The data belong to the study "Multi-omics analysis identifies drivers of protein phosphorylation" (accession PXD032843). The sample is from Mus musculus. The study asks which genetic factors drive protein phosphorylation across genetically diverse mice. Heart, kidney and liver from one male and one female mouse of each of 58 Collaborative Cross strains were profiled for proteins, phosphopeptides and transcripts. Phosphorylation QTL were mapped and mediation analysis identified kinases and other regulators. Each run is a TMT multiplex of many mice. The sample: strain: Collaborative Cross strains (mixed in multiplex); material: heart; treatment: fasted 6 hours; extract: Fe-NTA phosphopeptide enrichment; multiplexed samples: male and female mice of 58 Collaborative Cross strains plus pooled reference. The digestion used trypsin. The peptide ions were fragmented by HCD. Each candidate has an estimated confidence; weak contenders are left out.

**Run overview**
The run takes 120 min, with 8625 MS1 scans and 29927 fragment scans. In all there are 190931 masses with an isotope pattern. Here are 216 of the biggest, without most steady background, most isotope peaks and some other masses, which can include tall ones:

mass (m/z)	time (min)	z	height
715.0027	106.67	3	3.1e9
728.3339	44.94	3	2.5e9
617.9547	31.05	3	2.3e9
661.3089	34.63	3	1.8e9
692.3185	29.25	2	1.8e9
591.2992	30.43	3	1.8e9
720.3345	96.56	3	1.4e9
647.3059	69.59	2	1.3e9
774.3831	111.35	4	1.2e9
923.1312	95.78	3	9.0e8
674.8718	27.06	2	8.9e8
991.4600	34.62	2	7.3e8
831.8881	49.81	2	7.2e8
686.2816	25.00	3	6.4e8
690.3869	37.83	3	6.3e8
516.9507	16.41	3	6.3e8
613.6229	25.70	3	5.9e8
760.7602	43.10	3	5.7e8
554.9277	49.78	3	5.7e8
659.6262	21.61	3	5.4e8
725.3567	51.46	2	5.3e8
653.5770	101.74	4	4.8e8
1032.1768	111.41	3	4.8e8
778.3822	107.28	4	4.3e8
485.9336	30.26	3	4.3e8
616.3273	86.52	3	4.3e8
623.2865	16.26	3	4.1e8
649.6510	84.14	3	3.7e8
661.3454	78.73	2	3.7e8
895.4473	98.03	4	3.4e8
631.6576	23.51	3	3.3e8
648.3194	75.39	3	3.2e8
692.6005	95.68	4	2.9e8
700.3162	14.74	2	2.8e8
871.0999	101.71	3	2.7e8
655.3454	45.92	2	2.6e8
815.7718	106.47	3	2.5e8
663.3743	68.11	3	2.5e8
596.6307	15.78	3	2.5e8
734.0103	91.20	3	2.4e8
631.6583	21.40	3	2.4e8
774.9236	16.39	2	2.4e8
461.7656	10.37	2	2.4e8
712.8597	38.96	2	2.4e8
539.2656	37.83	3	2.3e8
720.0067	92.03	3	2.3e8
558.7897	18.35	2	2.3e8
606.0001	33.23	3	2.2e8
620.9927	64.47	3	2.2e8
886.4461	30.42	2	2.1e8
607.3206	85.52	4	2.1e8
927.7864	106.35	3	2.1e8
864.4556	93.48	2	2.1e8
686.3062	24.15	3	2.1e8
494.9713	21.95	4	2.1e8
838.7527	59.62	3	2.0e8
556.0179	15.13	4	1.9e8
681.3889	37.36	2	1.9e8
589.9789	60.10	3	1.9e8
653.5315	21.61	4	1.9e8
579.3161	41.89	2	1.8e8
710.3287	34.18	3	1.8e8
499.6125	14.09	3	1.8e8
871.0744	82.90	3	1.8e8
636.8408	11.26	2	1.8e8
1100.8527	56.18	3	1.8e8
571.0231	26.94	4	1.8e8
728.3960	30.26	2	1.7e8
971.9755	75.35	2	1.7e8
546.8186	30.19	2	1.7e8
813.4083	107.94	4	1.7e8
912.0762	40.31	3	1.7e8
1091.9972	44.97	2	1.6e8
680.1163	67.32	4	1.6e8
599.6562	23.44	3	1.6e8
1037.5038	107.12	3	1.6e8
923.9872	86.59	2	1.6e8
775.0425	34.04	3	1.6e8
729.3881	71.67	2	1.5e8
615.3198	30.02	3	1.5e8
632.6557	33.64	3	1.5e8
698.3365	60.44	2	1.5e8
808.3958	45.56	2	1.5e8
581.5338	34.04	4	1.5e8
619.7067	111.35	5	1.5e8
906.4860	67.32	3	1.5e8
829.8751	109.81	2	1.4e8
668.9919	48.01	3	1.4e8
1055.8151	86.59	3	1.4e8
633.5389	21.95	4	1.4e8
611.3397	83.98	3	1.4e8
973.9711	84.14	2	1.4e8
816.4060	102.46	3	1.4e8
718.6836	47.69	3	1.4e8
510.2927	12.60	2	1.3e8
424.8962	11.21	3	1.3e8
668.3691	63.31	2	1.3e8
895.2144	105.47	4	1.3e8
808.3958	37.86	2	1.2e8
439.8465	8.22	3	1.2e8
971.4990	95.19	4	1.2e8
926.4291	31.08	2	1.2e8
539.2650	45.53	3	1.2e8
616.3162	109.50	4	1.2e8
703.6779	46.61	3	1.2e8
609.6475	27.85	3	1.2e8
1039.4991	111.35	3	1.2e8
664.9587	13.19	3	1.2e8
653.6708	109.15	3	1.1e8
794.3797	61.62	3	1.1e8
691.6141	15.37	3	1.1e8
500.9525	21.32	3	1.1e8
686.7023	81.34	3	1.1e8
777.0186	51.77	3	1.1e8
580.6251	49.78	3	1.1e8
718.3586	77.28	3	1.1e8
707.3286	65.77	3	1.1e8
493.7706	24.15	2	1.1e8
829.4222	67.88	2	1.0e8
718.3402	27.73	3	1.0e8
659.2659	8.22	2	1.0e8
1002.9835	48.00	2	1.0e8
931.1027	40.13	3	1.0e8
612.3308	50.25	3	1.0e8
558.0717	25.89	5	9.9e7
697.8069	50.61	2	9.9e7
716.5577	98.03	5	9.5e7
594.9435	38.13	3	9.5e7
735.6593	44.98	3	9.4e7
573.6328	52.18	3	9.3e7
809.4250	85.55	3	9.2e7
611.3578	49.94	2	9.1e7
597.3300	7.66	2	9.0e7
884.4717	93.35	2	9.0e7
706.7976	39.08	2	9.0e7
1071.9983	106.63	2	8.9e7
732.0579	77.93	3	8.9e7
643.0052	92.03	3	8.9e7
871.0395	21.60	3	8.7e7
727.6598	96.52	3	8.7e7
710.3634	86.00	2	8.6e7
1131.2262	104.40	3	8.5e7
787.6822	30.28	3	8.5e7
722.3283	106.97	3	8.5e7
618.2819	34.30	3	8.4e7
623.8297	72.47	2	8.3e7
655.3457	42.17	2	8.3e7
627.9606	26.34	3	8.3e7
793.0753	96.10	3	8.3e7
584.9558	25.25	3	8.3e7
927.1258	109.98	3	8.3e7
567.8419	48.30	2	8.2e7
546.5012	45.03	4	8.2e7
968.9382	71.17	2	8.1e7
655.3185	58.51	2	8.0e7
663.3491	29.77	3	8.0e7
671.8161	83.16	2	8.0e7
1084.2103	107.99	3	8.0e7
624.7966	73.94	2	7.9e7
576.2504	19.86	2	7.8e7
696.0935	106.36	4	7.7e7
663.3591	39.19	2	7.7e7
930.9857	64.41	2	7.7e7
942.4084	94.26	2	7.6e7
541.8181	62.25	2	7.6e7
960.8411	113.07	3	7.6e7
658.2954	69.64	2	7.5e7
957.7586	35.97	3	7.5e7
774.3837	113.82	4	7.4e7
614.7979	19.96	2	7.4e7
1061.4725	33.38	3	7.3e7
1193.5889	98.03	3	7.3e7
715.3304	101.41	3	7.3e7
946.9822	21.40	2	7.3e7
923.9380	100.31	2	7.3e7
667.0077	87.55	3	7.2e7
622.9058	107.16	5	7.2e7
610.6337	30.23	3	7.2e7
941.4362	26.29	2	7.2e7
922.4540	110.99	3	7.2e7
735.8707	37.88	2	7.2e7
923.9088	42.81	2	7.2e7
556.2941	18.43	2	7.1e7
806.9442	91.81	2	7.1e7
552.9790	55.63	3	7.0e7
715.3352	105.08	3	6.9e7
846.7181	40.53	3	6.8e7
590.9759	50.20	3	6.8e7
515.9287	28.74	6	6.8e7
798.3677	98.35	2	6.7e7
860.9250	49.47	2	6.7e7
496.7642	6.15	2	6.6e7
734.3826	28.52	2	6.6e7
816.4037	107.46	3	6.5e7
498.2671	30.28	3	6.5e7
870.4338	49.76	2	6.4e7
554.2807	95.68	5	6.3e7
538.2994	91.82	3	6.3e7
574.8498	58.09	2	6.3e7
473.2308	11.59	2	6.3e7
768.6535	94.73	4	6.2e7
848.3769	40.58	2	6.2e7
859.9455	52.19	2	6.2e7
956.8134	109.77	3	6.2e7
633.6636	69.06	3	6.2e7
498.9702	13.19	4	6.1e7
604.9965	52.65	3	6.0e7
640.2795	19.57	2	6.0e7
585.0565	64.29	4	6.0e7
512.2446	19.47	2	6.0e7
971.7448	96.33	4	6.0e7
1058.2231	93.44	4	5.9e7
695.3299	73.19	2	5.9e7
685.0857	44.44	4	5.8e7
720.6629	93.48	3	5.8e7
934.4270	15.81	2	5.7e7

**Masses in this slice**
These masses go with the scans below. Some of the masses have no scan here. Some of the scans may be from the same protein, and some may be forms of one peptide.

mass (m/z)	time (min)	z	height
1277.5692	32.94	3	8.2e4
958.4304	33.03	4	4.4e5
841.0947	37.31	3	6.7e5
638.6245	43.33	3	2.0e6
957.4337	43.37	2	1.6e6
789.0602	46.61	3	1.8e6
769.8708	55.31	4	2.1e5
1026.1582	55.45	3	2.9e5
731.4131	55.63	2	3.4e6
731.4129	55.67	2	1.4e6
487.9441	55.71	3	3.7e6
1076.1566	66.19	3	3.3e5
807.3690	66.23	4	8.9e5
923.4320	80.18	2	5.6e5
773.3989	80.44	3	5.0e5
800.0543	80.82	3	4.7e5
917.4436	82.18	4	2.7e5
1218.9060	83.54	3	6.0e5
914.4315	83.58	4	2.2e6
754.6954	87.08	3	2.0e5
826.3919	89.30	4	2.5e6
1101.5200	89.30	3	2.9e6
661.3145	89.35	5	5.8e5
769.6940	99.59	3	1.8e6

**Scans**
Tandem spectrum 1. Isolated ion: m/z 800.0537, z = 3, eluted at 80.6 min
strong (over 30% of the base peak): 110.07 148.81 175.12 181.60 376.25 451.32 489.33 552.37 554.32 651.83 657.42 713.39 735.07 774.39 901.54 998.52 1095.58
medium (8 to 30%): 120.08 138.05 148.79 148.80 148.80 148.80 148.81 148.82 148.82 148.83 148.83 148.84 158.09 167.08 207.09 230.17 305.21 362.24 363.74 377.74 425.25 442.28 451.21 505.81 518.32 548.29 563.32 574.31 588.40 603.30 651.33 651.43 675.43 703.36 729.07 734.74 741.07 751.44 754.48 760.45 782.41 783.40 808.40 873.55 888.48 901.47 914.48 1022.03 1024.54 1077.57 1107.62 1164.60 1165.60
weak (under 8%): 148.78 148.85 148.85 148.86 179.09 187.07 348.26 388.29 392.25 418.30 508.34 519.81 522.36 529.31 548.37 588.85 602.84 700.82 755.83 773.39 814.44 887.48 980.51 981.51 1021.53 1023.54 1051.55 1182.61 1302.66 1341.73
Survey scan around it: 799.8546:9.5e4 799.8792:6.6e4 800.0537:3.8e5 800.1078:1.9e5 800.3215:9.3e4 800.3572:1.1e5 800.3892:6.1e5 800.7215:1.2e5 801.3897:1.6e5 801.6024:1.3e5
What each peak is: [(175.12, "y1 +R"), (442.28, "y4 +PGI"), (529.31, "y5 +S"), (713.39, "y7 +PS"), (814.44, "y8 +T"), (901.47, "y9 +S"), (998.52, "y10 +P"), (1095.58, "y11 +P"), (548.29, "y11(2+)"), (376.25, "b1 +(+304.21)-A"), (489.33, "b2 +I"), (588.40, "b3 +V"), (700.82, "b9(2+)"), (158.09, "y1-NH3"), (425.25, "y4-NH3"), (980.51, "y10-H2O"), (1077.57, "y11-H2O"), (1164.60, "y12-H3PO4"), (651.33, "y13-H3PO4(2+)"), (773.39, "y15-H3PO4(2+)"), (657.42, "b4-H3PO4"), (754.48, "b5-H3PO4"), (901.54, "b6-H3PO4"), (981.51, "b6-H2O"), (519.81, "b7-H3PO4(2+)"), (603.30, "b8-H3PO4(2+)"), (1302.66, "b9-H3PO4"), (651.83, "b9-H3PO4(2+)"), (348.26, "a1"), (110.07, "imm. H"), (120.08, "imm. F"), (305.21, "tag ion")]
Best hit: (+304.21)-AIVS(+79.97)PFHS(+79.97)PPSTPSSPGIR (confident)
Source protein: CapZ-interacting protein (Rcsd1, Q3UZA1)

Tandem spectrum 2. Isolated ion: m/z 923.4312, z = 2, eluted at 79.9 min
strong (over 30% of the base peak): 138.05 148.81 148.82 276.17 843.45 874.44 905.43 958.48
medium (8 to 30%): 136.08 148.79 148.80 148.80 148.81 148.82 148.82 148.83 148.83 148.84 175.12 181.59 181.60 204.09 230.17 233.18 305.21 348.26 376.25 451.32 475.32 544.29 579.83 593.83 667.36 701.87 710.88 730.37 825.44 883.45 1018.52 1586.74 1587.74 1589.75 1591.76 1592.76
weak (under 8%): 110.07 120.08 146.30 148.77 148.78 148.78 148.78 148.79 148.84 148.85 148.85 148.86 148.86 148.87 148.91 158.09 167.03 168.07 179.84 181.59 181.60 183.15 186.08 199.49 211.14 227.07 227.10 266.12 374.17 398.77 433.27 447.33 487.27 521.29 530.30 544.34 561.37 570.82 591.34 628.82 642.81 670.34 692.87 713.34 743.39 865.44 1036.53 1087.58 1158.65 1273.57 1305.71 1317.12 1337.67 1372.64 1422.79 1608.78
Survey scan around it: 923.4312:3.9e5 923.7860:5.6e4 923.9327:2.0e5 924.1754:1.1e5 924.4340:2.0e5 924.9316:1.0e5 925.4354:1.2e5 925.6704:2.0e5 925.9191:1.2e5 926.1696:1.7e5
What each peak is: [(175.12, "y1 +R"), (276.17, "y2 +T"), (730.37, "y6"), (843.45, "y7 +I"), (958.48, "y8 +D"), (376.25, "b1 +(+304.21)-A"), (475.32, "b2 +V"), (158.09, "y1-NH3"), (374.17, "y3-NH3"), (713.34, "y6-NH3"), (825.44, "y7-H2O"), (1273.57, "y11-H3PO4"), (1372.64, "y12-H3PO4"), (544.34, "b3-H3PO4"), (905.43, "b6-H3PO4"), (1018.52, "b7-H3PO4"), (348.26, "a1"), (447.33, "a2"), (874.44, "parent-H3PO4(2+)"), (305.21, "tag ion")]
Best hit: (+304.21)-AVS(+79.97)MDDIPIEDTR (confident)
Source protein: CapZ-interacting protein (Rcsd1, Q3UZA1)

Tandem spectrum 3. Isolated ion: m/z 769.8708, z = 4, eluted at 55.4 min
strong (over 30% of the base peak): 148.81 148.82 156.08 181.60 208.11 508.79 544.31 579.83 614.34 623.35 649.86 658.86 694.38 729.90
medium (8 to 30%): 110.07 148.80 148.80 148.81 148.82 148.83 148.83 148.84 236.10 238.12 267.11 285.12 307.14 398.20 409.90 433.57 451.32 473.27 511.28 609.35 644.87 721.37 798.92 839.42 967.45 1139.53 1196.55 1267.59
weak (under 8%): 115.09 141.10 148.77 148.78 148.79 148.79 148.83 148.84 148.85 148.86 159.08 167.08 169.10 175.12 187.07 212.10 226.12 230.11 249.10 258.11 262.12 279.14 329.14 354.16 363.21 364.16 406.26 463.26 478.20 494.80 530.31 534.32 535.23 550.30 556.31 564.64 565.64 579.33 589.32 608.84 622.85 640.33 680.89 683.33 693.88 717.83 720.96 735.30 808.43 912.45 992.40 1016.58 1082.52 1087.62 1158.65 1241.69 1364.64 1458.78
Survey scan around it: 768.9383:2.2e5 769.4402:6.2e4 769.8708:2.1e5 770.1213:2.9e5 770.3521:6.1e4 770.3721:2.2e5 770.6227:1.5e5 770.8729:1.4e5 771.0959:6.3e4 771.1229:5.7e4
What each peak is: [(156.08, "y1 +H"), (285.12, "y2 +E"), (398.20, "y3 +L"), (511.28, "y4 +L"), (640.33, "y5 +E"), (839.42, "y7 +AQ"), (1082.52, "y10 +GGE"), (1139.53, "y11 +G"), (1196.55, "y12 +G"), (1267.59, "y13 +A"), (1364.64, "y14 +P"), (473.27, "b7(2+)"), (1016.58, "b8 +A"), (508.79, "b8(2+)"), (1087.62, "b9 +A"), (544.31, "b9(2+)"), (1158.65, "b10 +A"), (579.83, "b10(2+)"), (623.35, "b11(2+) +S"), (658.86, "b12(2+) +A"), (694.38, "b13(2+) +A"), (1458.78, "b14 +A"), (729.90, "b14(2+)"), (267.11, "y2-H2O"), (614.34, "b11-H2O(2+)"), (649.86, "b12-H2O(2+)"), (141.10, "internal-PA-CO"), (159.08, "internal-AS"), (169.10, "internal-PA"), (187.07, "internal-GE"), (212.10, "internal-AAS-H2O"), (226.12, "internal-PAG"), (230.11, "internal-AAS"), (258.11, "internal-QE"), (329.14, "internal-EAQ"), (110.07, "imm. H")]
Best hit: (+304.21)-RPAASSAAAASAAASS(+79.97)PAGGGGEAQELLEH (probable) / (+304.21)-RPAASSAAAASAAAS(+79.97)SPAGGGGEAQELLEH (unlikely)
Same sequence; the site is what is uncertain.
Source protein: Transcription intermediary factor 1-beta (Trim28, Q62318)

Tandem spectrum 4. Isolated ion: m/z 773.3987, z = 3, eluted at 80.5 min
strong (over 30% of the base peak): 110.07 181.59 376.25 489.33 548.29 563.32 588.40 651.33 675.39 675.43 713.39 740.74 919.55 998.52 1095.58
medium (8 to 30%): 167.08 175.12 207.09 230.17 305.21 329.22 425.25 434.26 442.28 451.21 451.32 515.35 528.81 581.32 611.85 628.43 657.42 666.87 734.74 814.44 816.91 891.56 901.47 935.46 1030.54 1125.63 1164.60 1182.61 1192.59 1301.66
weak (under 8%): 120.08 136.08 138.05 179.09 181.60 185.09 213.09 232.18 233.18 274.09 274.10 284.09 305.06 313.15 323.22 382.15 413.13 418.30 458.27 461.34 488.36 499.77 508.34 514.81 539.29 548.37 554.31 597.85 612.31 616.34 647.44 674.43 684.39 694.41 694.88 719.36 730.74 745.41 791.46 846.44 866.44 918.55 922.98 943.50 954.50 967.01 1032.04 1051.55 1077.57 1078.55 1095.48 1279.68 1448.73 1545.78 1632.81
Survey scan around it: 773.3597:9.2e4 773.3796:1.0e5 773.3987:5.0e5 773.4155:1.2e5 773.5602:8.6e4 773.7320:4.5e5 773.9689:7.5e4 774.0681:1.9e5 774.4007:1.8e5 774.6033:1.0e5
Relative to scan 1, the neutral mass is about 79.97 Da lighter. Shared peaks include scan 1's y1, y4, y7, y8, y9, y10, y11 and y11(2+).
What each peak is: [(175.12, "y1 +R"), (442.28, "y4 +PGI"), (616.34, "y6 +SS"), (713.39, "y7 +P"), (814.44, "y8 +T"), (901.47, "y9 +S"), (998.52, "y10 +P"), (499.77, "y10(2+)"), (1095.58, "y11 +P"), (548.29, "y11(2+)"), (376.25, "b1 +(+304.21)-A"), (489.33, "b2 +I"), (588.40, "b3 +V"), (675.43, "b4 +S"), (919.55, "b6 +PF"), (528.81, "b7(2+) +H"), (612.31, "b8(2+) +S(+79.97)"), (425.25, "y4-NH3"), (1077.57, "y11-H2O"), (1078.55, "y11-NH3"), (539.29, "y11-H2O(2+)"), (1164.60, "y12-H3PO4"), (1301.66, "y13-H3PO4"), (651.33, "y13-H3PO4(2+)"), (1448.73, "y14-H3PO4"), (1545.78, "y15-H3PO4"), (1632.81, "y16-H3PO4"), (816.91, "y16-H3PO4(2+)"), (866.44, "y17-H3PO4(2+)"), (922.98, "y18-H3PO4(2+)"), (657.42, "b4-H2O"), (1125.63, "b8-H3PO4"), (563.32, "b8-H3PO4(2+)"), (611.85, "b9-H3PO4(2+)"), (967.01, "b17-H3PO4(2+)"), (461.34, "a2"), (647.44, "a4"), (891.56, "a6"), (740.74, "parent-H3PO4(3+)"), (167.08, "internal-SP-H2O"), (185.09, "internal-SP"), (305.06, "internal-HS(+79.97)"), (110.07, "imm. H"), (120.08, "imm. F"), (305.21, "tag ion")]
Best hit: (+304.21)-AIVSPFHS(+79.97)PPSTPSSPGIR (confident)
Source protein: CapZ-interacting protein (Rcsd1, Q3UZA1)

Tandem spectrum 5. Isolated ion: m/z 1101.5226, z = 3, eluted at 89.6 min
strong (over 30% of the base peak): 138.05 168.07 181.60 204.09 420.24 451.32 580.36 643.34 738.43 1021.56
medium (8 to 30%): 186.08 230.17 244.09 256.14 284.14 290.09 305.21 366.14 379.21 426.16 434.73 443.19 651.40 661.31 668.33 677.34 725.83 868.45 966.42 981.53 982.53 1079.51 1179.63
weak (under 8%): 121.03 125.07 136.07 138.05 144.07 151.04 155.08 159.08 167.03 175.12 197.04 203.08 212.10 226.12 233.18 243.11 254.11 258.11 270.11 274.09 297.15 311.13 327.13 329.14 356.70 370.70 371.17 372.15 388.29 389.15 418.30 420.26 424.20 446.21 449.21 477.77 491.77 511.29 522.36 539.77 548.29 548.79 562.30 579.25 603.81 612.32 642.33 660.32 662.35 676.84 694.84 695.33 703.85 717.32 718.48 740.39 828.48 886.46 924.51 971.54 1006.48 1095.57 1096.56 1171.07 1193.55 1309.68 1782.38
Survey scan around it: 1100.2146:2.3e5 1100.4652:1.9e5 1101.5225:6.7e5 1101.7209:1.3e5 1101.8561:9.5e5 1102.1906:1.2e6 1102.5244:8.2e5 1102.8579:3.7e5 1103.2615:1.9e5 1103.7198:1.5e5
What each peak is: [(451.32, "y1 +K(+304.21)"), (580.36, "y2 +E"), (651.40, "y3 +A"), (738.43, "y4 +S"), (924.51, "y5 +W"), (1021.56, "y6 +P"), (511.29, "y6(2+)"), (1179.63, "y8 +GT"), (420.24, "b1 +(+304.21)-D"), (966.42, "b6"), (1079.51, "b7 +L"), (1193.55, "b8 +N"), (643.34, "b4-H3PO4"), (740.39, "b5-H3PO4"), (868.45, "b6-H3PO4"), (981.53, "b7-H3PO4"), (1095.57, "b8-H3PO4"), (244.09, "internal-ADG"), (311.13, "internal-QEA-H2O"), (329.14, "internal-QEA"), (371.17, "internal-PWS"), (372.15, "internal-NQE"), (389.15, "internal-AMAD"), (443.19, "internal-NQEA"), (305.21, "tag ion"), (982.53, "b7-H3PO4 13C")]
Best hit: (+304.21)-DPGS(+79.97)PQLNQEAMADGVEGTPWSAEK(+304.21) (confident)
Source protein: CapZ-interacting protein (Rcsd1, Q3UZA1)

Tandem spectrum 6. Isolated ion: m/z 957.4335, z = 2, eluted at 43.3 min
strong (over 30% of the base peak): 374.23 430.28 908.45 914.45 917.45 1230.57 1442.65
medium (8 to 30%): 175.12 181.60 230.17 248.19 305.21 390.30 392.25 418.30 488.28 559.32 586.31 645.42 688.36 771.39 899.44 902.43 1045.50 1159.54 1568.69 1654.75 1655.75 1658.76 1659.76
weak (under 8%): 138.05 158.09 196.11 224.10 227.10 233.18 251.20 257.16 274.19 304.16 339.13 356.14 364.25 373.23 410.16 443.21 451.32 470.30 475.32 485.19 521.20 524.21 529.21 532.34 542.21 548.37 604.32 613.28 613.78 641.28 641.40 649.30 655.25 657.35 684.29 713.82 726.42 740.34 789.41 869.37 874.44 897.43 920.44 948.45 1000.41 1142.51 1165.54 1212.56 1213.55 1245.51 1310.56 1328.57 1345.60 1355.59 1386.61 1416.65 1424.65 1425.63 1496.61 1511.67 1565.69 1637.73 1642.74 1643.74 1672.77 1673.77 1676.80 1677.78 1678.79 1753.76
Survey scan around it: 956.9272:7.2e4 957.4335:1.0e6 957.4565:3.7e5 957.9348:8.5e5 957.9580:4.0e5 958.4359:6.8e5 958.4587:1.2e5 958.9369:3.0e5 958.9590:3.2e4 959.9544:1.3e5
What each peak is: [(175.12, "y1 +R"), (274.19, "y2 +V"), (430.28, "y4 +GV"), (559.32, "y5 +E"), (688.36, "y6 +E"), (914.45, "y8 +PE"), (1045.50, "y9 +M"), (1159.54, "y10 +N"), (1230.57, "y11 +A"), (1345.60, "y12 +D"), (1442.65, "y13 +P"), (684.29, "b3 +(+304.21)-S(+79.97)PD"), (869.37, "b5 +AN"), (1000.41, "b6 +M"), (158.09, "y1-NH3"), (257.16, "y2-NH3"), (897.43, "y8-NH3"), (1142.51, "y10-NH3"), (1212.56, "y11-H2O"), (1213.55, "y11-NH3"), (1328.57, "y12-NH3"), (1424.65, "y13-H2O"), (1425.63, "y13-NH3"), (586.31, "b3-H3PO4"), (657.35, "b4-H3PO4"), (771.39, "b5-H3PO4"), (902.43, "b6-H3PO4"), (1386.61, "b10-H3PO4"), (908.45, "parent-H3PO4(2+)"), (227.10, "internal-PE"), (356.14, "internal-PEE"), (485.19, "internal-PEEE"), (529.21, "internal-PDANM"), (542.21, "internal-PEEEG"), (641.28, "internal-PEEEGV"), (305.21, "tag ion")]
Best hit: (+304.21)-S(+79.97)PDANMPEEEGVVR (confident)
Source protein: CapZ-interacting protein (Rcsd1, Q3UZA1)

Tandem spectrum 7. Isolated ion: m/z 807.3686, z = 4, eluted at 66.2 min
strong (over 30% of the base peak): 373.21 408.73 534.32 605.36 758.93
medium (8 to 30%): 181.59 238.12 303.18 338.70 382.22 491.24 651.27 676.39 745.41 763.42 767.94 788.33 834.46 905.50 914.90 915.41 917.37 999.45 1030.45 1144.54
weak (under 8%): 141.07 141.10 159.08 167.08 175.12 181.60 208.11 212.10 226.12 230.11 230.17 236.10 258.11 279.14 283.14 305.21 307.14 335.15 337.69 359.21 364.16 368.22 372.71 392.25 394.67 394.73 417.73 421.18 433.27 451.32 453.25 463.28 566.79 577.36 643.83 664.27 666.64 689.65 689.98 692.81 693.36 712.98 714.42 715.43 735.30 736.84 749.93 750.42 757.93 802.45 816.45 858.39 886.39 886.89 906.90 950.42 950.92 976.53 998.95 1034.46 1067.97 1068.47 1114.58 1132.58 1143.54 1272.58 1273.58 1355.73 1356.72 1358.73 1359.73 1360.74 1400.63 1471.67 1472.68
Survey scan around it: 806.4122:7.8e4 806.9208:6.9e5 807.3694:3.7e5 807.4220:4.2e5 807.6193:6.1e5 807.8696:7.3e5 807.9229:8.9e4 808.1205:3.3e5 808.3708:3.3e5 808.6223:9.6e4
What each peak is: [(175.12, "y1 +R"), (335.15, "y2 +C(+57.02)"), (491.24, "y4 +GV"), (651.27, "y5 +C(+57.02)"), (788.33, "y6 +H"), (394.67, "y6(2+)"), (917.37, "y7 +E"), (1030.45, "y8 +L"), (1143.54, "y9 +L"), (1272.58, "y10 +E"), (1400.63, "y11 +Q"), (1471.67, "y12 +A"), (886.39, "y16(2+)"), (914.90, "y17(2+) +G"), (950.42, "y18(2+) +A"), (998.95, "y19(2+) +P"), (392.25, "b1 +(+304.21)-S"), (463.28, "b2 +A"), (534.32, "b3 +A"), (605.36, "b4 +A"), (676.39, "b5 +A"), (763.42, "b6 +S"), (834.46, "b7 +A"), (905.50, "b8 +A"), (976.53, "b9 +A"), (745.41, "b6-H2O"), (816.45, "b7-H2O"), (1132.58, "b11-H3PO4"), (577.36, "a4"), (212.10, "internal-AAS-H2O"), (226.12, "internal-PAG"), (230.11, "internal-AAS"), (258.11, "internal-GEA"), (283.14, "internal-PAGG"), (305.21, "tag ion"), (886.89, "y16(2+) 13C"), (915.41, "y17(2+) 13C"), (950.92, "y18(2+) 13C"), (999.45, "y19(2+) 13C"), (1144.54, "y9 13C"), (1273.58, "y10 13C"), (1472.68, "y12 13C")]
Best hit: (+304.21)-SAAAASAAASS(+79.97)PAGGGGEAQELLEHC(+57.02)GVC(+57.02)R (likely) / (+304.21)-SAAAASAAAS(+79.97)SPAGGGGEAQELLEHC(+57.02)GVC(+57.02)R (unlikely)
Same sequence; the site is what is uncertain.
Source protein: Transcription intermediary factor 1-beta (Trim28, Q62318)

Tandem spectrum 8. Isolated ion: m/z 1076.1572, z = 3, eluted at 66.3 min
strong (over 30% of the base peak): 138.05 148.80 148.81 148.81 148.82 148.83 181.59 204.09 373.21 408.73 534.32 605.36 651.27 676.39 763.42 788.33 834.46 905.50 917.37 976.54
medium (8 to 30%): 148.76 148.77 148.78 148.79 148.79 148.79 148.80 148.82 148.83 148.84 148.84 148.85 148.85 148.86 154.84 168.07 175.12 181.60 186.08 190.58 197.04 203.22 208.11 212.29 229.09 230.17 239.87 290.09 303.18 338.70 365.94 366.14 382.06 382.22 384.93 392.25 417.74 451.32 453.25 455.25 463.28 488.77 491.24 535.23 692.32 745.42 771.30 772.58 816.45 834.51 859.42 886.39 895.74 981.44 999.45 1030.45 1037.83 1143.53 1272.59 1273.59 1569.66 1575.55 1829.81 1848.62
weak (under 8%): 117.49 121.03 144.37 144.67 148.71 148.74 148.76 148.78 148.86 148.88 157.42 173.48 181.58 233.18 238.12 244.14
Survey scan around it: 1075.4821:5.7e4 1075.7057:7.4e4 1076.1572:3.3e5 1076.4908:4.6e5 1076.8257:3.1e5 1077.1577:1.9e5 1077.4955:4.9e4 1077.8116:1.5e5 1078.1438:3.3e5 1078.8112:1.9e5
What each peak is: [(175.12, "y1 +R"), (491.24, "y4 +GVC(+57.02)"), (651.27, "y5 +C(+57.02)"), (788.33, "y6 +H"), (917.37, "y7 +E"), (1030.45, "y8 +L"), (1143.53, "y9 +L"), (1272.59, "y10 +E"), (886.39, "y16(2+)"), (392.25, "b1 +(+304.21)-S"), (463.28, "b2 +A"), (534.32, "b3 +A"), (605.36, "b4 +A"), (676.39, "b5 +A"), (763.42, "b6 +S"), (834.46, "b7 +A"), (905.50, "b8 +A"), (976.54, "b9 +A"), (771.30, "y6-NH3"), (745.42, "b6-H2O"), (816.45, "b7-H2O"), (1273.59, "y10 13C")]
Best hit: (+304.21)-SAAAASAAASS(+79.97)PAGGGGEAQELLEHC(+57.02)GVC(+57.02)R (probable) / (+304.21)-SAAAASAAAS(+79.97)SPAGGGGEAQELLEHC(+57.02)GVC(+57.02)R (unlikely)
Same sequence; the site is what is uncertain.
Source protein: Transcription intermediary factor 1-beta (Trim28, Q62318)

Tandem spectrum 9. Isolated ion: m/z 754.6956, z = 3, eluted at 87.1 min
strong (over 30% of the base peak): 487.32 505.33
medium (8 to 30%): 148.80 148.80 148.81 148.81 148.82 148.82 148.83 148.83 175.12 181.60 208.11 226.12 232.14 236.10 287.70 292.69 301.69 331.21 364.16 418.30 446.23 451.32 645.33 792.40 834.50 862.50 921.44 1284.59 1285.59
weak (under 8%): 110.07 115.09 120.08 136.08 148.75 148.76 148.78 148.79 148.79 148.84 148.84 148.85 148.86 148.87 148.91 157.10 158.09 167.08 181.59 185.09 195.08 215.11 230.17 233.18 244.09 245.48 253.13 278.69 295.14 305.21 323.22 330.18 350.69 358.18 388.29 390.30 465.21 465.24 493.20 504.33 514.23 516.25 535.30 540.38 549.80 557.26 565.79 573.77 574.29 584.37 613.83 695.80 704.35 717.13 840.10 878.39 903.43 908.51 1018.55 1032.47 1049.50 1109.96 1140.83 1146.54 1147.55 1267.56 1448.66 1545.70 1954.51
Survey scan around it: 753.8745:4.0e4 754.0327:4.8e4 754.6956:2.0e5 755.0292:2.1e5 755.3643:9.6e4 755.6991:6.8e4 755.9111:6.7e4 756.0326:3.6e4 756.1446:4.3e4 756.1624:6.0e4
What each peak is: [(175.12, "y1 +R"), (232.14, "y2 +G"), (331.21, "y3 +V"), (446.23, "y4 +D"), (574.29, "y5 +Q"), (645.33, "y6 +A"), (792.40, "y7 +F"), (921.44, "y8 +E"), (1049.50, "y9 +Q"), (1146.54, "y10 +P"), (418.30, "b1 +(+304.21)-L"), (505.33, "b2 +S"), (862.50, "b5 +PPY"), (158.09, "y1-NH3"), (215.11, "y2-NH3"), (557.26, "y5-NH3"), (903.43, "y8-H2O"), (1032.47, "y9-NH3"), (516.25, "y9-H2O(2+)"), (487.32, "b2-H2O"), (584.37, "b3-H2O"), (1018.55, "b7-H3PO4"), (390.30, "a1"), (834.50, "a5"), (157.10, "internal-VG"), (167.08, "internal-SP-H2O"), (185.09, "internal-SP"), (226.12, "internal-PQ"), (244.09, "internal-QD"), (358.18, "internal-PPY"), (120.08, "imm. F"), (136.08, "imm. Y"), (305.21, "tag ion"), (1147.55, "y10 13C")]
Best hit: (+304.21)-LSPPYSS(+79.97)PQEFAQDVGR (probable) / (+304.21)-LSPPYS(+79.97)SPQEFAQDVGR (unlikely)
Same sequence; the site is what is uncertain.
Source protein: Transcription intermediary factor 1-beta (Trim28, Q62318)

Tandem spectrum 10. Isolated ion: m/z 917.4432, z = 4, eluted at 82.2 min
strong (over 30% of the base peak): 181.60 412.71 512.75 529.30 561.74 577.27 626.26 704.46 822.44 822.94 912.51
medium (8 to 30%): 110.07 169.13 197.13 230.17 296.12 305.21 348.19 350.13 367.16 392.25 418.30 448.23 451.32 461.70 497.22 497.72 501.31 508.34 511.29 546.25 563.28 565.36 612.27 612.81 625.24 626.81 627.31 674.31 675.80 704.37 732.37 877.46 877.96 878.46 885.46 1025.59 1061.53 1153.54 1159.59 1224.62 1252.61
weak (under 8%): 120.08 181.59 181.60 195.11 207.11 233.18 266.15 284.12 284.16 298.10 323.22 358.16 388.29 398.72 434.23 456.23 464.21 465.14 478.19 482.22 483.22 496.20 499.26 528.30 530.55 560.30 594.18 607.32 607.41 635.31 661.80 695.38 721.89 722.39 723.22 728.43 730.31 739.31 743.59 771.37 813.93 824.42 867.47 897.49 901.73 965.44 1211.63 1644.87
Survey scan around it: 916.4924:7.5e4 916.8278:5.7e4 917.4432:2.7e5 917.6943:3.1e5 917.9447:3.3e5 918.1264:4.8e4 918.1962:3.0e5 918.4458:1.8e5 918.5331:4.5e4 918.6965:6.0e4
What each peak is: [(451.32, "y1 +K(+304.21)"), (565.36, "y2 +N"), (728.43, "y3 +Y"), (912.51, "y5 +PS"), (1025.59, "y6 +L"), (822.44, "y12(2+)"), (392.25, "b1 +(+304.21)-S"), (529.30, "b2 +H"), (461.70, "b5(2+) +PS(+79.97)E"), (497.22, "b6(2+) +A"), (561.74, "b7(2+) +E"), (626.26, "b8(2+) +E"), (675.80, "b9(2+) +V"), (877.46, "y13-H2O(2+)"), (877.96, "y13-NH3(2+)"), (511.29, "b2-H2O"), (695.38, "b4-H3PO4"), (348.19, "b4-H3PO4(2+)"), (824.42, "b5-H3PO4"), (412.71, "b5-H3PO4(2+)"), (448.23, "b6-H3PO4(2+)"), (512.75, "b7-H3PO4(2+)"), (1153.54, "b8-H3PO4"), (577.27, "b8-H3PO4(2+)"), (1252.61, "b9-H3PO4"), (626.81, "b9-H3PO4(2+)"), (501.31, "a2"), (169.13, "internal-VP-CO"), (195.11, "internal-PP"), (197.13, "internal-VP"), (266.15, "internal-PVS-H2O"), (284.12, "internal-PEG"), (284.16, "internal-PVS"), (350.13, "internal-SFD"), (358.16, "internal-EEV"), (465.14, "internal-PS(+79.97)EA"), (478.19, "internal-SFDQ"), (482.22, "internal-PPEGT"), (546.25, "internal-PVSFD"), (594.18, "internal-PS(+79.97)EAE"), (635.31, "internal-PEGTHL"), (674.31, "internal-PVSFDQ"), (723.22, "internal-PS(+79.97)EAEE"), (110.07, "imm. H"), (120.08, "imm. F"), (305.21, "tag ion"), (497.72, "b6(2+) 13C"), (627.31, "b9-H3PO4(2+) 13C"), (822.94, "y12(2+) 13C"), (878.46, "y13-NH3(2+) 13C")]
Best hit: (+304.21)-SHPS(+79.97)EAEEVPVSFDQPPEGTHLPSYNK(+304.21) (confident)
Source protein: CapZ-interacting protein (Rcsd1, Q3UZA1)

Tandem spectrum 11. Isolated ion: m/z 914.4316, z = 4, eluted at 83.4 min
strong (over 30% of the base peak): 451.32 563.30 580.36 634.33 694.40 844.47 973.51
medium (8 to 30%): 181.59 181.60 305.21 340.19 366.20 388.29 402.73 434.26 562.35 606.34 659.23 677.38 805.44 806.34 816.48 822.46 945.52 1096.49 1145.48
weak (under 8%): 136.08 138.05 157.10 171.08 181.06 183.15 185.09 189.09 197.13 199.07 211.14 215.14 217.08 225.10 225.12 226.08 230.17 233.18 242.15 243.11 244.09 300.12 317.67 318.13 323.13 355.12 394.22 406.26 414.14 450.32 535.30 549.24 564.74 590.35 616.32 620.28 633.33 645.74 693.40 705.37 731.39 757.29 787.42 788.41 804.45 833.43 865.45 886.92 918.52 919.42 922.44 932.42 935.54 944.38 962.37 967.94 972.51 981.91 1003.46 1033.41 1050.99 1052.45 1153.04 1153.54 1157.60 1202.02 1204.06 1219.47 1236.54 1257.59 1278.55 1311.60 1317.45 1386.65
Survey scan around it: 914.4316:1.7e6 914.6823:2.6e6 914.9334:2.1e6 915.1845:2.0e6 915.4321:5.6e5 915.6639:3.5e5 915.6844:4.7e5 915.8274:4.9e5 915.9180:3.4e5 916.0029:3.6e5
What each peak is: [(451.32, "y1 +K(+304.21)"), (580.36, "y2 +E"), (694.40, "y3 +N"), (822.46, "y4 +Q"), (935.54, "y5 +I"), (434.26, "b1 +(+304.21)-E"), (563.30, "b2 +E"), (634.33, "b3 +A"), (731.39, "b4 +P"), (844.47, "b5 +L"), (973.51, "b6 +E"), (1157.60, "b8 +PS"), (1052.45, "b17(2+)"), (1145.48, "b19(2+) +GE"), (1202.02, "b20(2+) +I"), (562.35, "y2-H2O"), (677.38, "y3-NH3"), (804.45, "y4-H2O"), (805.44, "y4-NH3"), (402.73, "y4-H2O(2+)"), (918.52, "y5-NH3"), (616.32, "b3-H2O"), (1386.65, "b10-H3PO4"), (932.42, "b15-H3PO4(2+)"), (967.94, "b16-H3PO4(2+)"), (1003.46, "b17-H3PO4(2+)"), (1096.49, "b19-H3PO4(2+)"), (1153.04, "b20-H3PO4(2+)"), (1311.60, "b23-H3PO4(2+)"), (406.26, "a1"), (535.30, "a2"), (606.34, "a3"), (816.48, "a5"), (945.52, "a6"), (157.10, "internal-PS-CO"), (171.08, "internal-TS-H2O"), (183.15, "internal-PL-CO"), (185.09, "internal-PS"), (189.09, "internal-TS"), (197.13, "internal-IT-H2O"), (199.07, "internal-SE-H2O"), (211.14, "internal-PL"), (215.14, "internal-IT"), (217.08, "internal-SE"), (226.08, "internal-NE-H2O"), (242.15, "internal-IQ"), (243.11, "internal-QN"), (244.09, "internal-NE"), (300.12, "internal-TSE-H2O"), (318.13, "internal-TSE"), (340.19, "internal-PLE"), (549.24, "internal-PGADHA"), (305.21, "tag ion"), (1153.54, "b20-H3PO4(2+) 13C")]
Best hit: (+304.21)-EEAPLEPSC(+57.02)S(+79.97)PGADHAAGEITSEIQNEK(+304.21) (confident)
Source protein: CapZ-interacting protein (Rcsd1, Q3UZA1)

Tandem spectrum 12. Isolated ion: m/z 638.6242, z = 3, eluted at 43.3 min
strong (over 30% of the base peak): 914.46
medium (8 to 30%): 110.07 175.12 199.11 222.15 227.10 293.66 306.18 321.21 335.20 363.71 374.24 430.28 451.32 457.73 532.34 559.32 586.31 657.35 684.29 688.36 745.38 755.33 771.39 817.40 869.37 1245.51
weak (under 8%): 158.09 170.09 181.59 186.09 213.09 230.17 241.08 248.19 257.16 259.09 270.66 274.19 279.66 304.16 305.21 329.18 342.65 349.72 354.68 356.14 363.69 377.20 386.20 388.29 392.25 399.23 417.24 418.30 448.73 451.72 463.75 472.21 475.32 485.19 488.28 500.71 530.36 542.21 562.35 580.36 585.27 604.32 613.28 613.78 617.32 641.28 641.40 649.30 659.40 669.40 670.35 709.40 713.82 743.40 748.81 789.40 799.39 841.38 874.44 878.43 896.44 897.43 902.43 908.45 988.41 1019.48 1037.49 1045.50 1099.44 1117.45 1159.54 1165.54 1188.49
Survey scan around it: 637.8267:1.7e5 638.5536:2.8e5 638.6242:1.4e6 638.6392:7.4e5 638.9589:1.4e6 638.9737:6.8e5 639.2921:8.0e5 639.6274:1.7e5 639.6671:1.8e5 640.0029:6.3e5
Same neutral mass as scan 6, at another charge and at about the same time. Recurring here: scan 6's y1, y2, y4, y5, y6, y8, y9 and y10.
What each peak is: [(175.12, "y1 +R"), (274.19, "y2 +V"), (430.28, "y4 +GV"), (559.32, "y5 +E"), (688.36, "y6 +E"), (817.40, "y7 +E"), (914.46, "y8 +P"), (457.73, "y8(2+)"), (1045.50, "y9 +M"), (1159.54, "y10 +N"), (472.21, "b1 +(+304.21)-S(+79.97)"), (684.29, "b3 +PD"), (755.33, "b4 +A"), (869.37, "b5 +N"), (158.09, "y1-NH3"), (257.16, "y2-NH3"), (670.35, "y6-H2O"), (799.39, "y7-H2O"), (896.44, "y8-H2O"), (897.43, "y8-NH3"), (448.73, "y8-H2O(2+)"), (586.31, "b3-H3PO4"), (657.35, "b4-H3PO4"), (771.39, "b5-H3PO4"), (902.43, "b6-H3PO4"), (841.38, "a5"), (186.09, "internal-AN"), (199.11, "internal-PE-CO"), (213.09, "internal-PD"), (227.10, "internal-PE"), (241.08, "internal-EE-H2O"), (259.09, "internal-EE"), (356.14, "internal-PEE"), (485.19, "internal-PEEE"), (542.21, "internal-PEEEG"), (641.28, "internal-PEEEGV"), (305.21, "tag ion")]
Best hit: (+304.21)-S(+79.97)PDANMPEEEGVVR (confident)
Source protein: CapZ-interacting protein (Rcsd1, Q3UZA1)

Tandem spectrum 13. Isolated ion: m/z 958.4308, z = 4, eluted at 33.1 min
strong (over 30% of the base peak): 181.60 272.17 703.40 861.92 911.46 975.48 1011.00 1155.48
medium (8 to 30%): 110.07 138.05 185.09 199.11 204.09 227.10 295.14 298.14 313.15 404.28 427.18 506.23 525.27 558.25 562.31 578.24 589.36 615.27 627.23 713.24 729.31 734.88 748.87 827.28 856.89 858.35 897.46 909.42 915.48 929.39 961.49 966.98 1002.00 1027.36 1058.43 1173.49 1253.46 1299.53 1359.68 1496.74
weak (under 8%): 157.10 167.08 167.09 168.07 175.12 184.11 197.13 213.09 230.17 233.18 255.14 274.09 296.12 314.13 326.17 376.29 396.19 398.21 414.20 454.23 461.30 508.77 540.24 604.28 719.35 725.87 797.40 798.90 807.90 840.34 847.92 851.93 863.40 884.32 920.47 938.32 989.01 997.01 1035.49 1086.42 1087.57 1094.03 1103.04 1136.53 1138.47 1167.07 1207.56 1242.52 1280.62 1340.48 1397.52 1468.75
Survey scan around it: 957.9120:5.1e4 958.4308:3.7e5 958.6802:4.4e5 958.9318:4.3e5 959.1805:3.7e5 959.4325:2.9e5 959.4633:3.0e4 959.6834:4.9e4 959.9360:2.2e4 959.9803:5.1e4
What each peak is: [(175.12, "y1 +R"), (272.17, "y2 +P"), (713.24, "y6"), (827.28, "y7 +N"), (1027.36, "y9 +AE"), (1253.46, "y11 +PE"), (627.23, "y11(2+)"), (1340.48, "y12 +S"), (1397.52, "y13 +G"), (404.28, "b1 +(+304.21)-V"), (461.30, "b2 +G"), (589.36, "b3 +Q"), (703.40, "b4 +N"), (915.48, "b6 +PD"), (1087.57, "b8 +TA"), (1359.68, "b11 +SQG"), (1496.74, "b12 +H"), (748.87, "b12(2+)"), (797.40, "b13(2+) +P"), (861.92, "b14(2+) +E"), (911.46, "b15(2+) +V"), (975.48, "b16(2+) +Q"), (1011.00, "b17(2+) +A"), (1103.04, "b19(2+) +PS"), (1167.07, "b20(2+) +Q"), (255.14, "y2-NH3"), (398.21, "y4-H3PO4"), (558.25, "y5-H3PO4"), (615.27, "y6-H3PO4"), (729.31, "y7-H3PO4"), (858.35, "y8-H3PO4"), (938.32, "y8-H2O"), (929.39, "y9-H3PO4"), (1058.43, "y10-H3PO4"), (1155.48, "y11-H3PO4"), (578.24, "y11-H3PO4(2+)"), (1242.52, "y12-H3PO4"), (1299.53, "y13-H3PO4"), (966.98, "b16-NH3(2+)"), (1002.00, "b17-H2O(2+)"), (1094.03, "b19-H2O(2+)"), (1280.62, "b23-H2O(2+)"), (376.29, "a1"), (1468.75, "a12"), (157.10, "internal-PS-CO"), (167.08, "internal-PS-H2O"), (185.09, "internal-PS"), (199.11, "internal-PE-CO"), (213.09, "internal-PD"), (227.10, "internal-PE"), (295.14, "internal-PSQ-H2O"), (296.12, "internal-PDT-H2O"), (298.14, "internal-PEA"), (313.15, "internal-PSQ"), (314.13, "internal-PDT"), (326.17, "internal-PEV"), (414.20, "internal-PSQT"), (427.18, "internal-PEAE"), (454.23, "internal-PEVQ"), (525.27, "internal-PEVQA"), (110.07, "imm. H")]
Best hit: (+304.21)-VGQNPDTASQGHPEVQAPSQTGSPEAENGC(+57.02)GS(+79.97)PR (confident)
Source protein: CapZ-interacting protein (Rcsd1, Q3UZA1)

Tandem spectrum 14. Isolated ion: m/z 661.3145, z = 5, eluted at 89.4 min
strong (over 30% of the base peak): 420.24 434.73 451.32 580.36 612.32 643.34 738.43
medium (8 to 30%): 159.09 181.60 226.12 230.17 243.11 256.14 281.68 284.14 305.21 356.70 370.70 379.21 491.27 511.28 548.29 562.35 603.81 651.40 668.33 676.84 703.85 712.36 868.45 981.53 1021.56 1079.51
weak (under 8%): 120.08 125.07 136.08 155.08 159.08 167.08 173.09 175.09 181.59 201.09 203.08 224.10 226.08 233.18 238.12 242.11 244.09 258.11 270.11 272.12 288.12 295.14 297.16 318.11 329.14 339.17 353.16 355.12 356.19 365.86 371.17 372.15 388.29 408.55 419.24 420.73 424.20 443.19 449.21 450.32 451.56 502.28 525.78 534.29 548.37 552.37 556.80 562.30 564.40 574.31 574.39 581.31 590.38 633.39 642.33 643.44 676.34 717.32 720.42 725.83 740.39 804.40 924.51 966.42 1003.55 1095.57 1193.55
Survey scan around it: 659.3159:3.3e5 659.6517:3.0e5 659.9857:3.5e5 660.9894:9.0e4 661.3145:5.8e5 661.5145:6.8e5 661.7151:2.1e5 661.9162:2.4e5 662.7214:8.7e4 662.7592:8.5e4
The same neutral mass as scan 5, at another charge and at about the same time. Recurring here: scan 5's b8, y1, y2, y3, y4, y5, y6 and y6(2+).
What each peak is: [(451.32, "y1 +K(+304.21)"), (580.36, "y2 +E"), (651.40, "y3 +A"), (738.43, "y4 +S"), (924.51, "y5 +W"), (1021.56, "y6 +P"), (511.28, "y6(2+)"), (420.24, "b1 +(+304.21)-D"), (574.31, "b3 +PG"), (966.42, "b6 +S(+79.97)PQ"), (1079.51, "b7 +L"), (1193.55, "b8 +N"), (562.35, "y2-H2O"), (281.68, "y2-H2O(2+)"), (633.39, "y3-H2O"), (720.42, "y4-H2O"), (1003.55, "y6-H2O"), (502.28, "y6-H2O(2+)"), (643.34, "b4-H3PO4"), (740.39, "b5-H3PO4"), (868.45, "b6-H3PO4"), (981.53, "b7-H3PO4"), (1095.57, "b8-H3PO4"), (155.08, "internal-PG"), (159.08, "internal-GT"), (173.09, "internal-EA-CO"), (175.09, "internal-AM-CO"), (201.09, "internal-EA"), (203.08, "internal-AM"), (226.12, "internal-PQ"), (243.11, "internal-NQ"), (244.09, "internal-ADG"), (256.14, "internal-PW-CO"), (258.11, "internal-QE"), (270.11, "internal-EGT-H2O"), (272.12, "internal-DGV"), (284.14, "internal-PW"), (288.12, "internal-EGT"), (318.11, "internal-MAD"), (329.14, "internal-QEA"), (353.16, "internal-PWS-H2O"), (356.19, "internal-QLN"), (371.17, "internal-PWS"), (372.15, "internal-NQE"), (443.19, "internal-NQEA"), (581.31, "internal-PQLNQ"), (159.09, "imm. W"), (305.21, "tag ion")]
Best hit: (+304.21)-DPGS(+79.97)PQLNQEAMADGVEGTPWSAEK(+304.21) (confident)
Source protein: CapZ-interacting protein (Rcsd1, Q3UZA1)

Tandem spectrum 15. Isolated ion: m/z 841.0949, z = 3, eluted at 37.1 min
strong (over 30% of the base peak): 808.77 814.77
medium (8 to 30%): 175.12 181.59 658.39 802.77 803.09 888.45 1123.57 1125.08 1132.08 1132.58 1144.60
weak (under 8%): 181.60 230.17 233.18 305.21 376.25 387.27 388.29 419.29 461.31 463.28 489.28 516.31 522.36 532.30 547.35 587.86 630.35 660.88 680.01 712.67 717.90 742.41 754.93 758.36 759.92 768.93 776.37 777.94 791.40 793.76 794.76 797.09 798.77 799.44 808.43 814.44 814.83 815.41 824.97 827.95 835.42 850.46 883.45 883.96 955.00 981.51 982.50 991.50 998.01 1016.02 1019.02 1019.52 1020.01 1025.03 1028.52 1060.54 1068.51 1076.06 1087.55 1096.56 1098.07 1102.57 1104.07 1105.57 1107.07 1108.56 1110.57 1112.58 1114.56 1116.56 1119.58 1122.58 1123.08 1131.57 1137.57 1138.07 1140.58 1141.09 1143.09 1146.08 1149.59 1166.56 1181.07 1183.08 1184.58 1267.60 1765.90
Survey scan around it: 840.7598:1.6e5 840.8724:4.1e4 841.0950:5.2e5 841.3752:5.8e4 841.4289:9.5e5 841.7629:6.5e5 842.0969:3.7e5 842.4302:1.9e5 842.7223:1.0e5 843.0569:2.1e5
What each peak is: [(175.12, "y1 +R"), (387.27, "y3 +LV"), (516.31, "y4 +E"), (742.41, "y6 +PE"), (587.86, "y7(2+) +K(+304.21)"), (1765.90, "y12"), (883.45, "y12(2+)"), (461.31, "b1 +(+304.21)-R"), (658.39, "b3-H3PO4"), (1019.02, "b12-H3PO4(2+)"), (808.43, "parent-H3PO4(3+)"), (835.42, "parent-NH3(3+)"), (305.21, "tag ion"), (883.96, "y12(2+) 13C"), (1019.52, "b12-H3PO4(2+) 13C")]
Best hit: (+304.21)-RNT(+79.97)C(+57.02)NSTEK(+304.21)PEELVR (likely) / (+304.21)-RNTC(+57.02)NS(+79.97)TEK(+304.21)PEELVR (unlikely)
Same sequence; the site is what is uncertain.
Source protein: CapZ-interacting protein (Rcsd1, Q3UZA1)

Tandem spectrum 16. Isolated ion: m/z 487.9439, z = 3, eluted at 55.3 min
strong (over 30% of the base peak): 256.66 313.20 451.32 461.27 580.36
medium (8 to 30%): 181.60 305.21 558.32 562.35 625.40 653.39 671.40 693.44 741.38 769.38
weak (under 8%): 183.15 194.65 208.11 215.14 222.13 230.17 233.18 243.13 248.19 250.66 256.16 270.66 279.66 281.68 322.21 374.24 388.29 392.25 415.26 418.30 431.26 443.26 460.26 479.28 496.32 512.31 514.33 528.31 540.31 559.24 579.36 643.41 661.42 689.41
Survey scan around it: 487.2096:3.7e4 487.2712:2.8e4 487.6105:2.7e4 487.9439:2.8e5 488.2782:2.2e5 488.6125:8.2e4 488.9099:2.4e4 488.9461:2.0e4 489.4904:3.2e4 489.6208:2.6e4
What each peak is: [(451.32, "y1 +K(+304.21)"), (580.36, "y2 +E"), (693.44, "y3 +I"), (392.25, "b1 +(+304.21)-S"), (559.24, "b2 +S(+79.97)"), (769.38, "b4 +PL"), (562.35, "y2-H2O"), (281.68, "y2-H2O(2+)"), (461.27, "b2-H3PO4"), (558.32, "b3-H3PO4"), (671.40, "b4-H3PO4"), (741.38, "a4"), (215.14, "internal-IE-CO"), (243.13, "internal-IE"), (305.21, "tag ion")]
Best hit: (+304.21)-SS(+79.97)PLIEK(+304.21) (confident)
Source protein: CapZ-interacting protein (Rcsd1, Q3UZA1)

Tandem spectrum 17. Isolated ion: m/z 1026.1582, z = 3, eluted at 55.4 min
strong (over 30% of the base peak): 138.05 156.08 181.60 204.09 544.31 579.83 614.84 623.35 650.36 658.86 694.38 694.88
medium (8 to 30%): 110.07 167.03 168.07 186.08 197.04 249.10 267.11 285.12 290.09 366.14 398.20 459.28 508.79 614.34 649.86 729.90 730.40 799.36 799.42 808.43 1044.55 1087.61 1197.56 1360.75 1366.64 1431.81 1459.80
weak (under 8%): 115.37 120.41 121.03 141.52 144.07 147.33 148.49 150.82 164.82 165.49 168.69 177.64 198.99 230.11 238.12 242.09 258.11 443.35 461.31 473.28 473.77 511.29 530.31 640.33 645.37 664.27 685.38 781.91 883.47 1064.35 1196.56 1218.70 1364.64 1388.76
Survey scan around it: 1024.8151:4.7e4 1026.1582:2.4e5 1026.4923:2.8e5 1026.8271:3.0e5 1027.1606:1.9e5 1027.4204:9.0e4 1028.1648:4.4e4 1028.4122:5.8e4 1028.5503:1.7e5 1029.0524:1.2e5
The same neutral mass as scan 3, in a different charge state and at about the same time. Shared peaks include that scan's b14(2+), y1, y2, y3, y4, y5, y12 and y14.
What each peak is: [(156.08, "y1 +H"), (285.12, "y2 +E"), (398.20, "y3 +L"), (511.29, "y4 +L"), (640.33, "y5 +E"), (1196.56, "y12"), (1364.64, "y14 +PA"), (461.31, "b1 +(+304.21)-R"), (473.28, "b7(2+)"), (508.79, "b8(2+) +A"), (1087.61, "b9 +A"), (544.31, "b9(2+)"), (579.83, "b10(2+) +A"), (623.35, "b11(2+) +S"), (658.86, "b12(2+) +A"), (694.38, "b13(2+) +A"), (729.90, "b14(2+) +A"), (267.11, "y2-H2O"), (614.34, "b11-H2O(2+)"), (649.86, "b12-H2O(2+)"), (685.38, "b13-H2O(2+)"), (230.11, "internal-AAS"), (258.11, "internal-QE"), (110.07, "imm. H"), (694.88, "b13(2+) 13C"), (730.40, "b14(2+) 13C")]
Best hit: (+304.21)-RPAASSAAAASAAASS(+79.97)PAGGGGEAQELLEH (likely) / (+304.21)-RPAASSAAAASAAAS(+79.97)SPAGGGGEAQELLEH (unlikely)
Same sequence; the site is what is uncertain.
Source protein: Transcription intermediary factor 1-beta (Trim28, Q62318)

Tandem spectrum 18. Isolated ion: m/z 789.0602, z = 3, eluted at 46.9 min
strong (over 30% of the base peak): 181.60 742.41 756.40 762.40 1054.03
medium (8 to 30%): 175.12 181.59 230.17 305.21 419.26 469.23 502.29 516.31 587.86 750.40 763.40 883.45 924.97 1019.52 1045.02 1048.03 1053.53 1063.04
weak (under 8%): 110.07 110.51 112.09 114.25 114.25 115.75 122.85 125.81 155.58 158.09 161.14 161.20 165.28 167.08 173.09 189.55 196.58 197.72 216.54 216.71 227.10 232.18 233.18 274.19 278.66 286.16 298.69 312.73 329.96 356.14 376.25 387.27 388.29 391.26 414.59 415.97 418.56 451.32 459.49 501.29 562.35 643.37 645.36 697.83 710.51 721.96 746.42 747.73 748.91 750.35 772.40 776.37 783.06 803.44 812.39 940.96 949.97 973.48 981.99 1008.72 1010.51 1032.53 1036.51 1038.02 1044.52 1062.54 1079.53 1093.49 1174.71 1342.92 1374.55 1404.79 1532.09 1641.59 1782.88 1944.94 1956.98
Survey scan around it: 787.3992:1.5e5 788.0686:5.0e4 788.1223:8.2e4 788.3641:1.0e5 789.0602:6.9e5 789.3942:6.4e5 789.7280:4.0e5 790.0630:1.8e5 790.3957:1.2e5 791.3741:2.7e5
What each peak is: [(175.12, "y1 +R"), (274.19, "y2 +V"), (387.27, "y3 +L"), (516.31, "y4 +E"), (645.36, "y5 +E"), (742.41, "y6 +P"), (1174.71, "y7 +K(+304.21)"), (587.86, "y7(2+)"), (1404.79, "y9 +TE"), (746.42, "y10(2+) +S"), (803.44, "y11(2+) +N"), (883.45, "y12(2+) +C(+57.02)"), (419.26, "b1 +(+304.21)-N"), (812.39, "b8(2+)"), (158.09, "y1-NH3"), (643.37, "y8-H2O(2+)"), (924.97, "y13-H3PO4(2+)"), (502.29, "b2-H3PO4"), (776.37, "b4-H3PO4"), (1093.49, "b7-H3PO4"), (763.40, "b8-H3PO4(2+)"), (940.96, "b11-H3PO4(2+)"), (391.26, "a1"), (756.40, "parent-H3PO4(3+)"), (783.06, "parent-H2O(3+)"), (356.14, "internal-PEE"), (469.23, "internal-PEEL"), (112.09, "imm. R-NH3"), (305.21, "tag ion")]
Best hit: (+304.21)-NT(+79.97)C(+57.02)NSTEK(+304.21)PEELVR (confident)
Source protein: CapZ-interacting protein (Rcsd1, Q3UZA1)

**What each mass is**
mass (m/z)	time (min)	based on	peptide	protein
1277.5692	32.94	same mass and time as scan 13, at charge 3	(+304.21)-VGQNPDTASQGHPEVQAPSQTGSPEAENGC(+57.02)GS(+79.97)PR	Rcsd1
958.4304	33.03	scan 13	(+304.21)-VGQNPDTASQGHPEVQAPSQTGSPEAENGC(+57.02)GS(+79.97)PR	Rcsd1
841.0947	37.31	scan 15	(+304.21)-RNT(+79.97)C(+57.02)NSTEK(+304.21)PEELVR (site uncertain)	Rcsd1
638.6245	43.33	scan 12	(+304.21)-S(+79.97)PDANMPEEEGVVR	Rcsd1
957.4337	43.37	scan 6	(+304.21)-S(+79.97)PDANMPEEEGVVR	Rcsd1
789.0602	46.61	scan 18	(+304.21)-NT(+79.97)C(+57.02)NSTEK(+304.21)PEELVR	Rcsd1
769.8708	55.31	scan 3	(+304.21)-RPAASSAAAASAAASS(+79.97)PAGGGGEAQELLEH (site uncertain)	Trim28
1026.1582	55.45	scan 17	(+304.21)-RPAASSAAAASAAASS(+79.97)PAGGGGEAQELLEH (site uncertain)	Trim28
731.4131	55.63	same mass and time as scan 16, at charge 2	(+304.21)-SS(+79.97)PLIEK(+304.21)	Rcsd1
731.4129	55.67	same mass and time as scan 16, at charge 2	(+304.21)-SS(+79.97)PLIEK(+304.21)	Rcsd1
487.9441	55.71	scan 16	(+304.21)-SS(+79.97)PLIEK(+304.21)	Rcsd1
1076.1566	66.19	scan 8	(+304.21)-SAAAASAAASS(+79.97)PAGGGGEAQELLEHC(+57.02)GVC(+57.02)R (site uncertain)	Trim28
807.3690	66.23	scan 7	(+304.21)-SAAAASAAASS(+79.97)PAGGGGEAQELLEHC(+57.02)GVC(+57.02)R (site uncertain)	Trim28
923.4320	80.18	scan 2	(+304.21)-AVS(+79.97)MDDIPIEDTR	Rcsd1
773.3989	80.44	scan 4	(+304.21)-AIVSPFHS(+79.97)PPSTPSSPGIR	Rcsd1
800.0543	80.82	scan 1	(+304.21)-AIVS(+79.97)PFHS(+79.97)PPSTPSSPGIR	Rcsd1
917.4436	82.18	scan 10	(+304.21)-SHPS(+79.97)EAEEVPVSFDQPPEGTHLPSYNK(+304.21)	Rcsd1
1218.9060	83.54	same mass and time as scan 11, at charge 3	(+304.21)-EEAPLEPSC(+57.02)S(+79.97)PGADHAAGEITSEIQNEK(+304.21)	Rcsd1
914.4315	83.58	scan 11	(+304.21)-EEAPLEPSC(+57.02)S(+79.97)PGADHAAGEITSEIQNEK(+304.21)	Rcsd1
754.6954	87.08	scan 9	(+304.21)-LSPPYSS(+79.97)PQEFAQDVGR (site uncertain)	Trim28
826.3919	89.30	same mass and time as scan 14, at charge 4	(+304.21)-DPGS(+79.97)PQLNQEAMADGVEGTPWSAEK(+304.21)	Rcsd1
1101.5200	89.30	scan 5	(+304.21)-DPGS(+79.97)PQLNQEAMADGVEGTPWSAEK(+304.21)	Rcsd1
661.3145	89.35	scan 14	(+304.21)-DPGS(+79.97)PQLNQEAMADGVEGTPWSAEK(+304.21)	Rcsd1
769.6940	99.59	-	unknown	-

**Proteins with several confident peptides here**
- Scans 1, 2, 4, 5, 6, 10, 11, 12, 13, 14, 15, 16 and 18: 10 peptides of CapZ-interacting protein (Rcsd1, Q3UZA1). These scans cover residues 82-88, 113-158, 213-237, 241-255, 266-299, 333-346 and 371-411 of its 412 residues.
- Scans 3, 7, 8, 9 and 17: 3 peptides of Transcription intermediary factor 1-beta (Trim28, Q62318). These scans cover residues 36-70 and 751-767 of its 834 residues.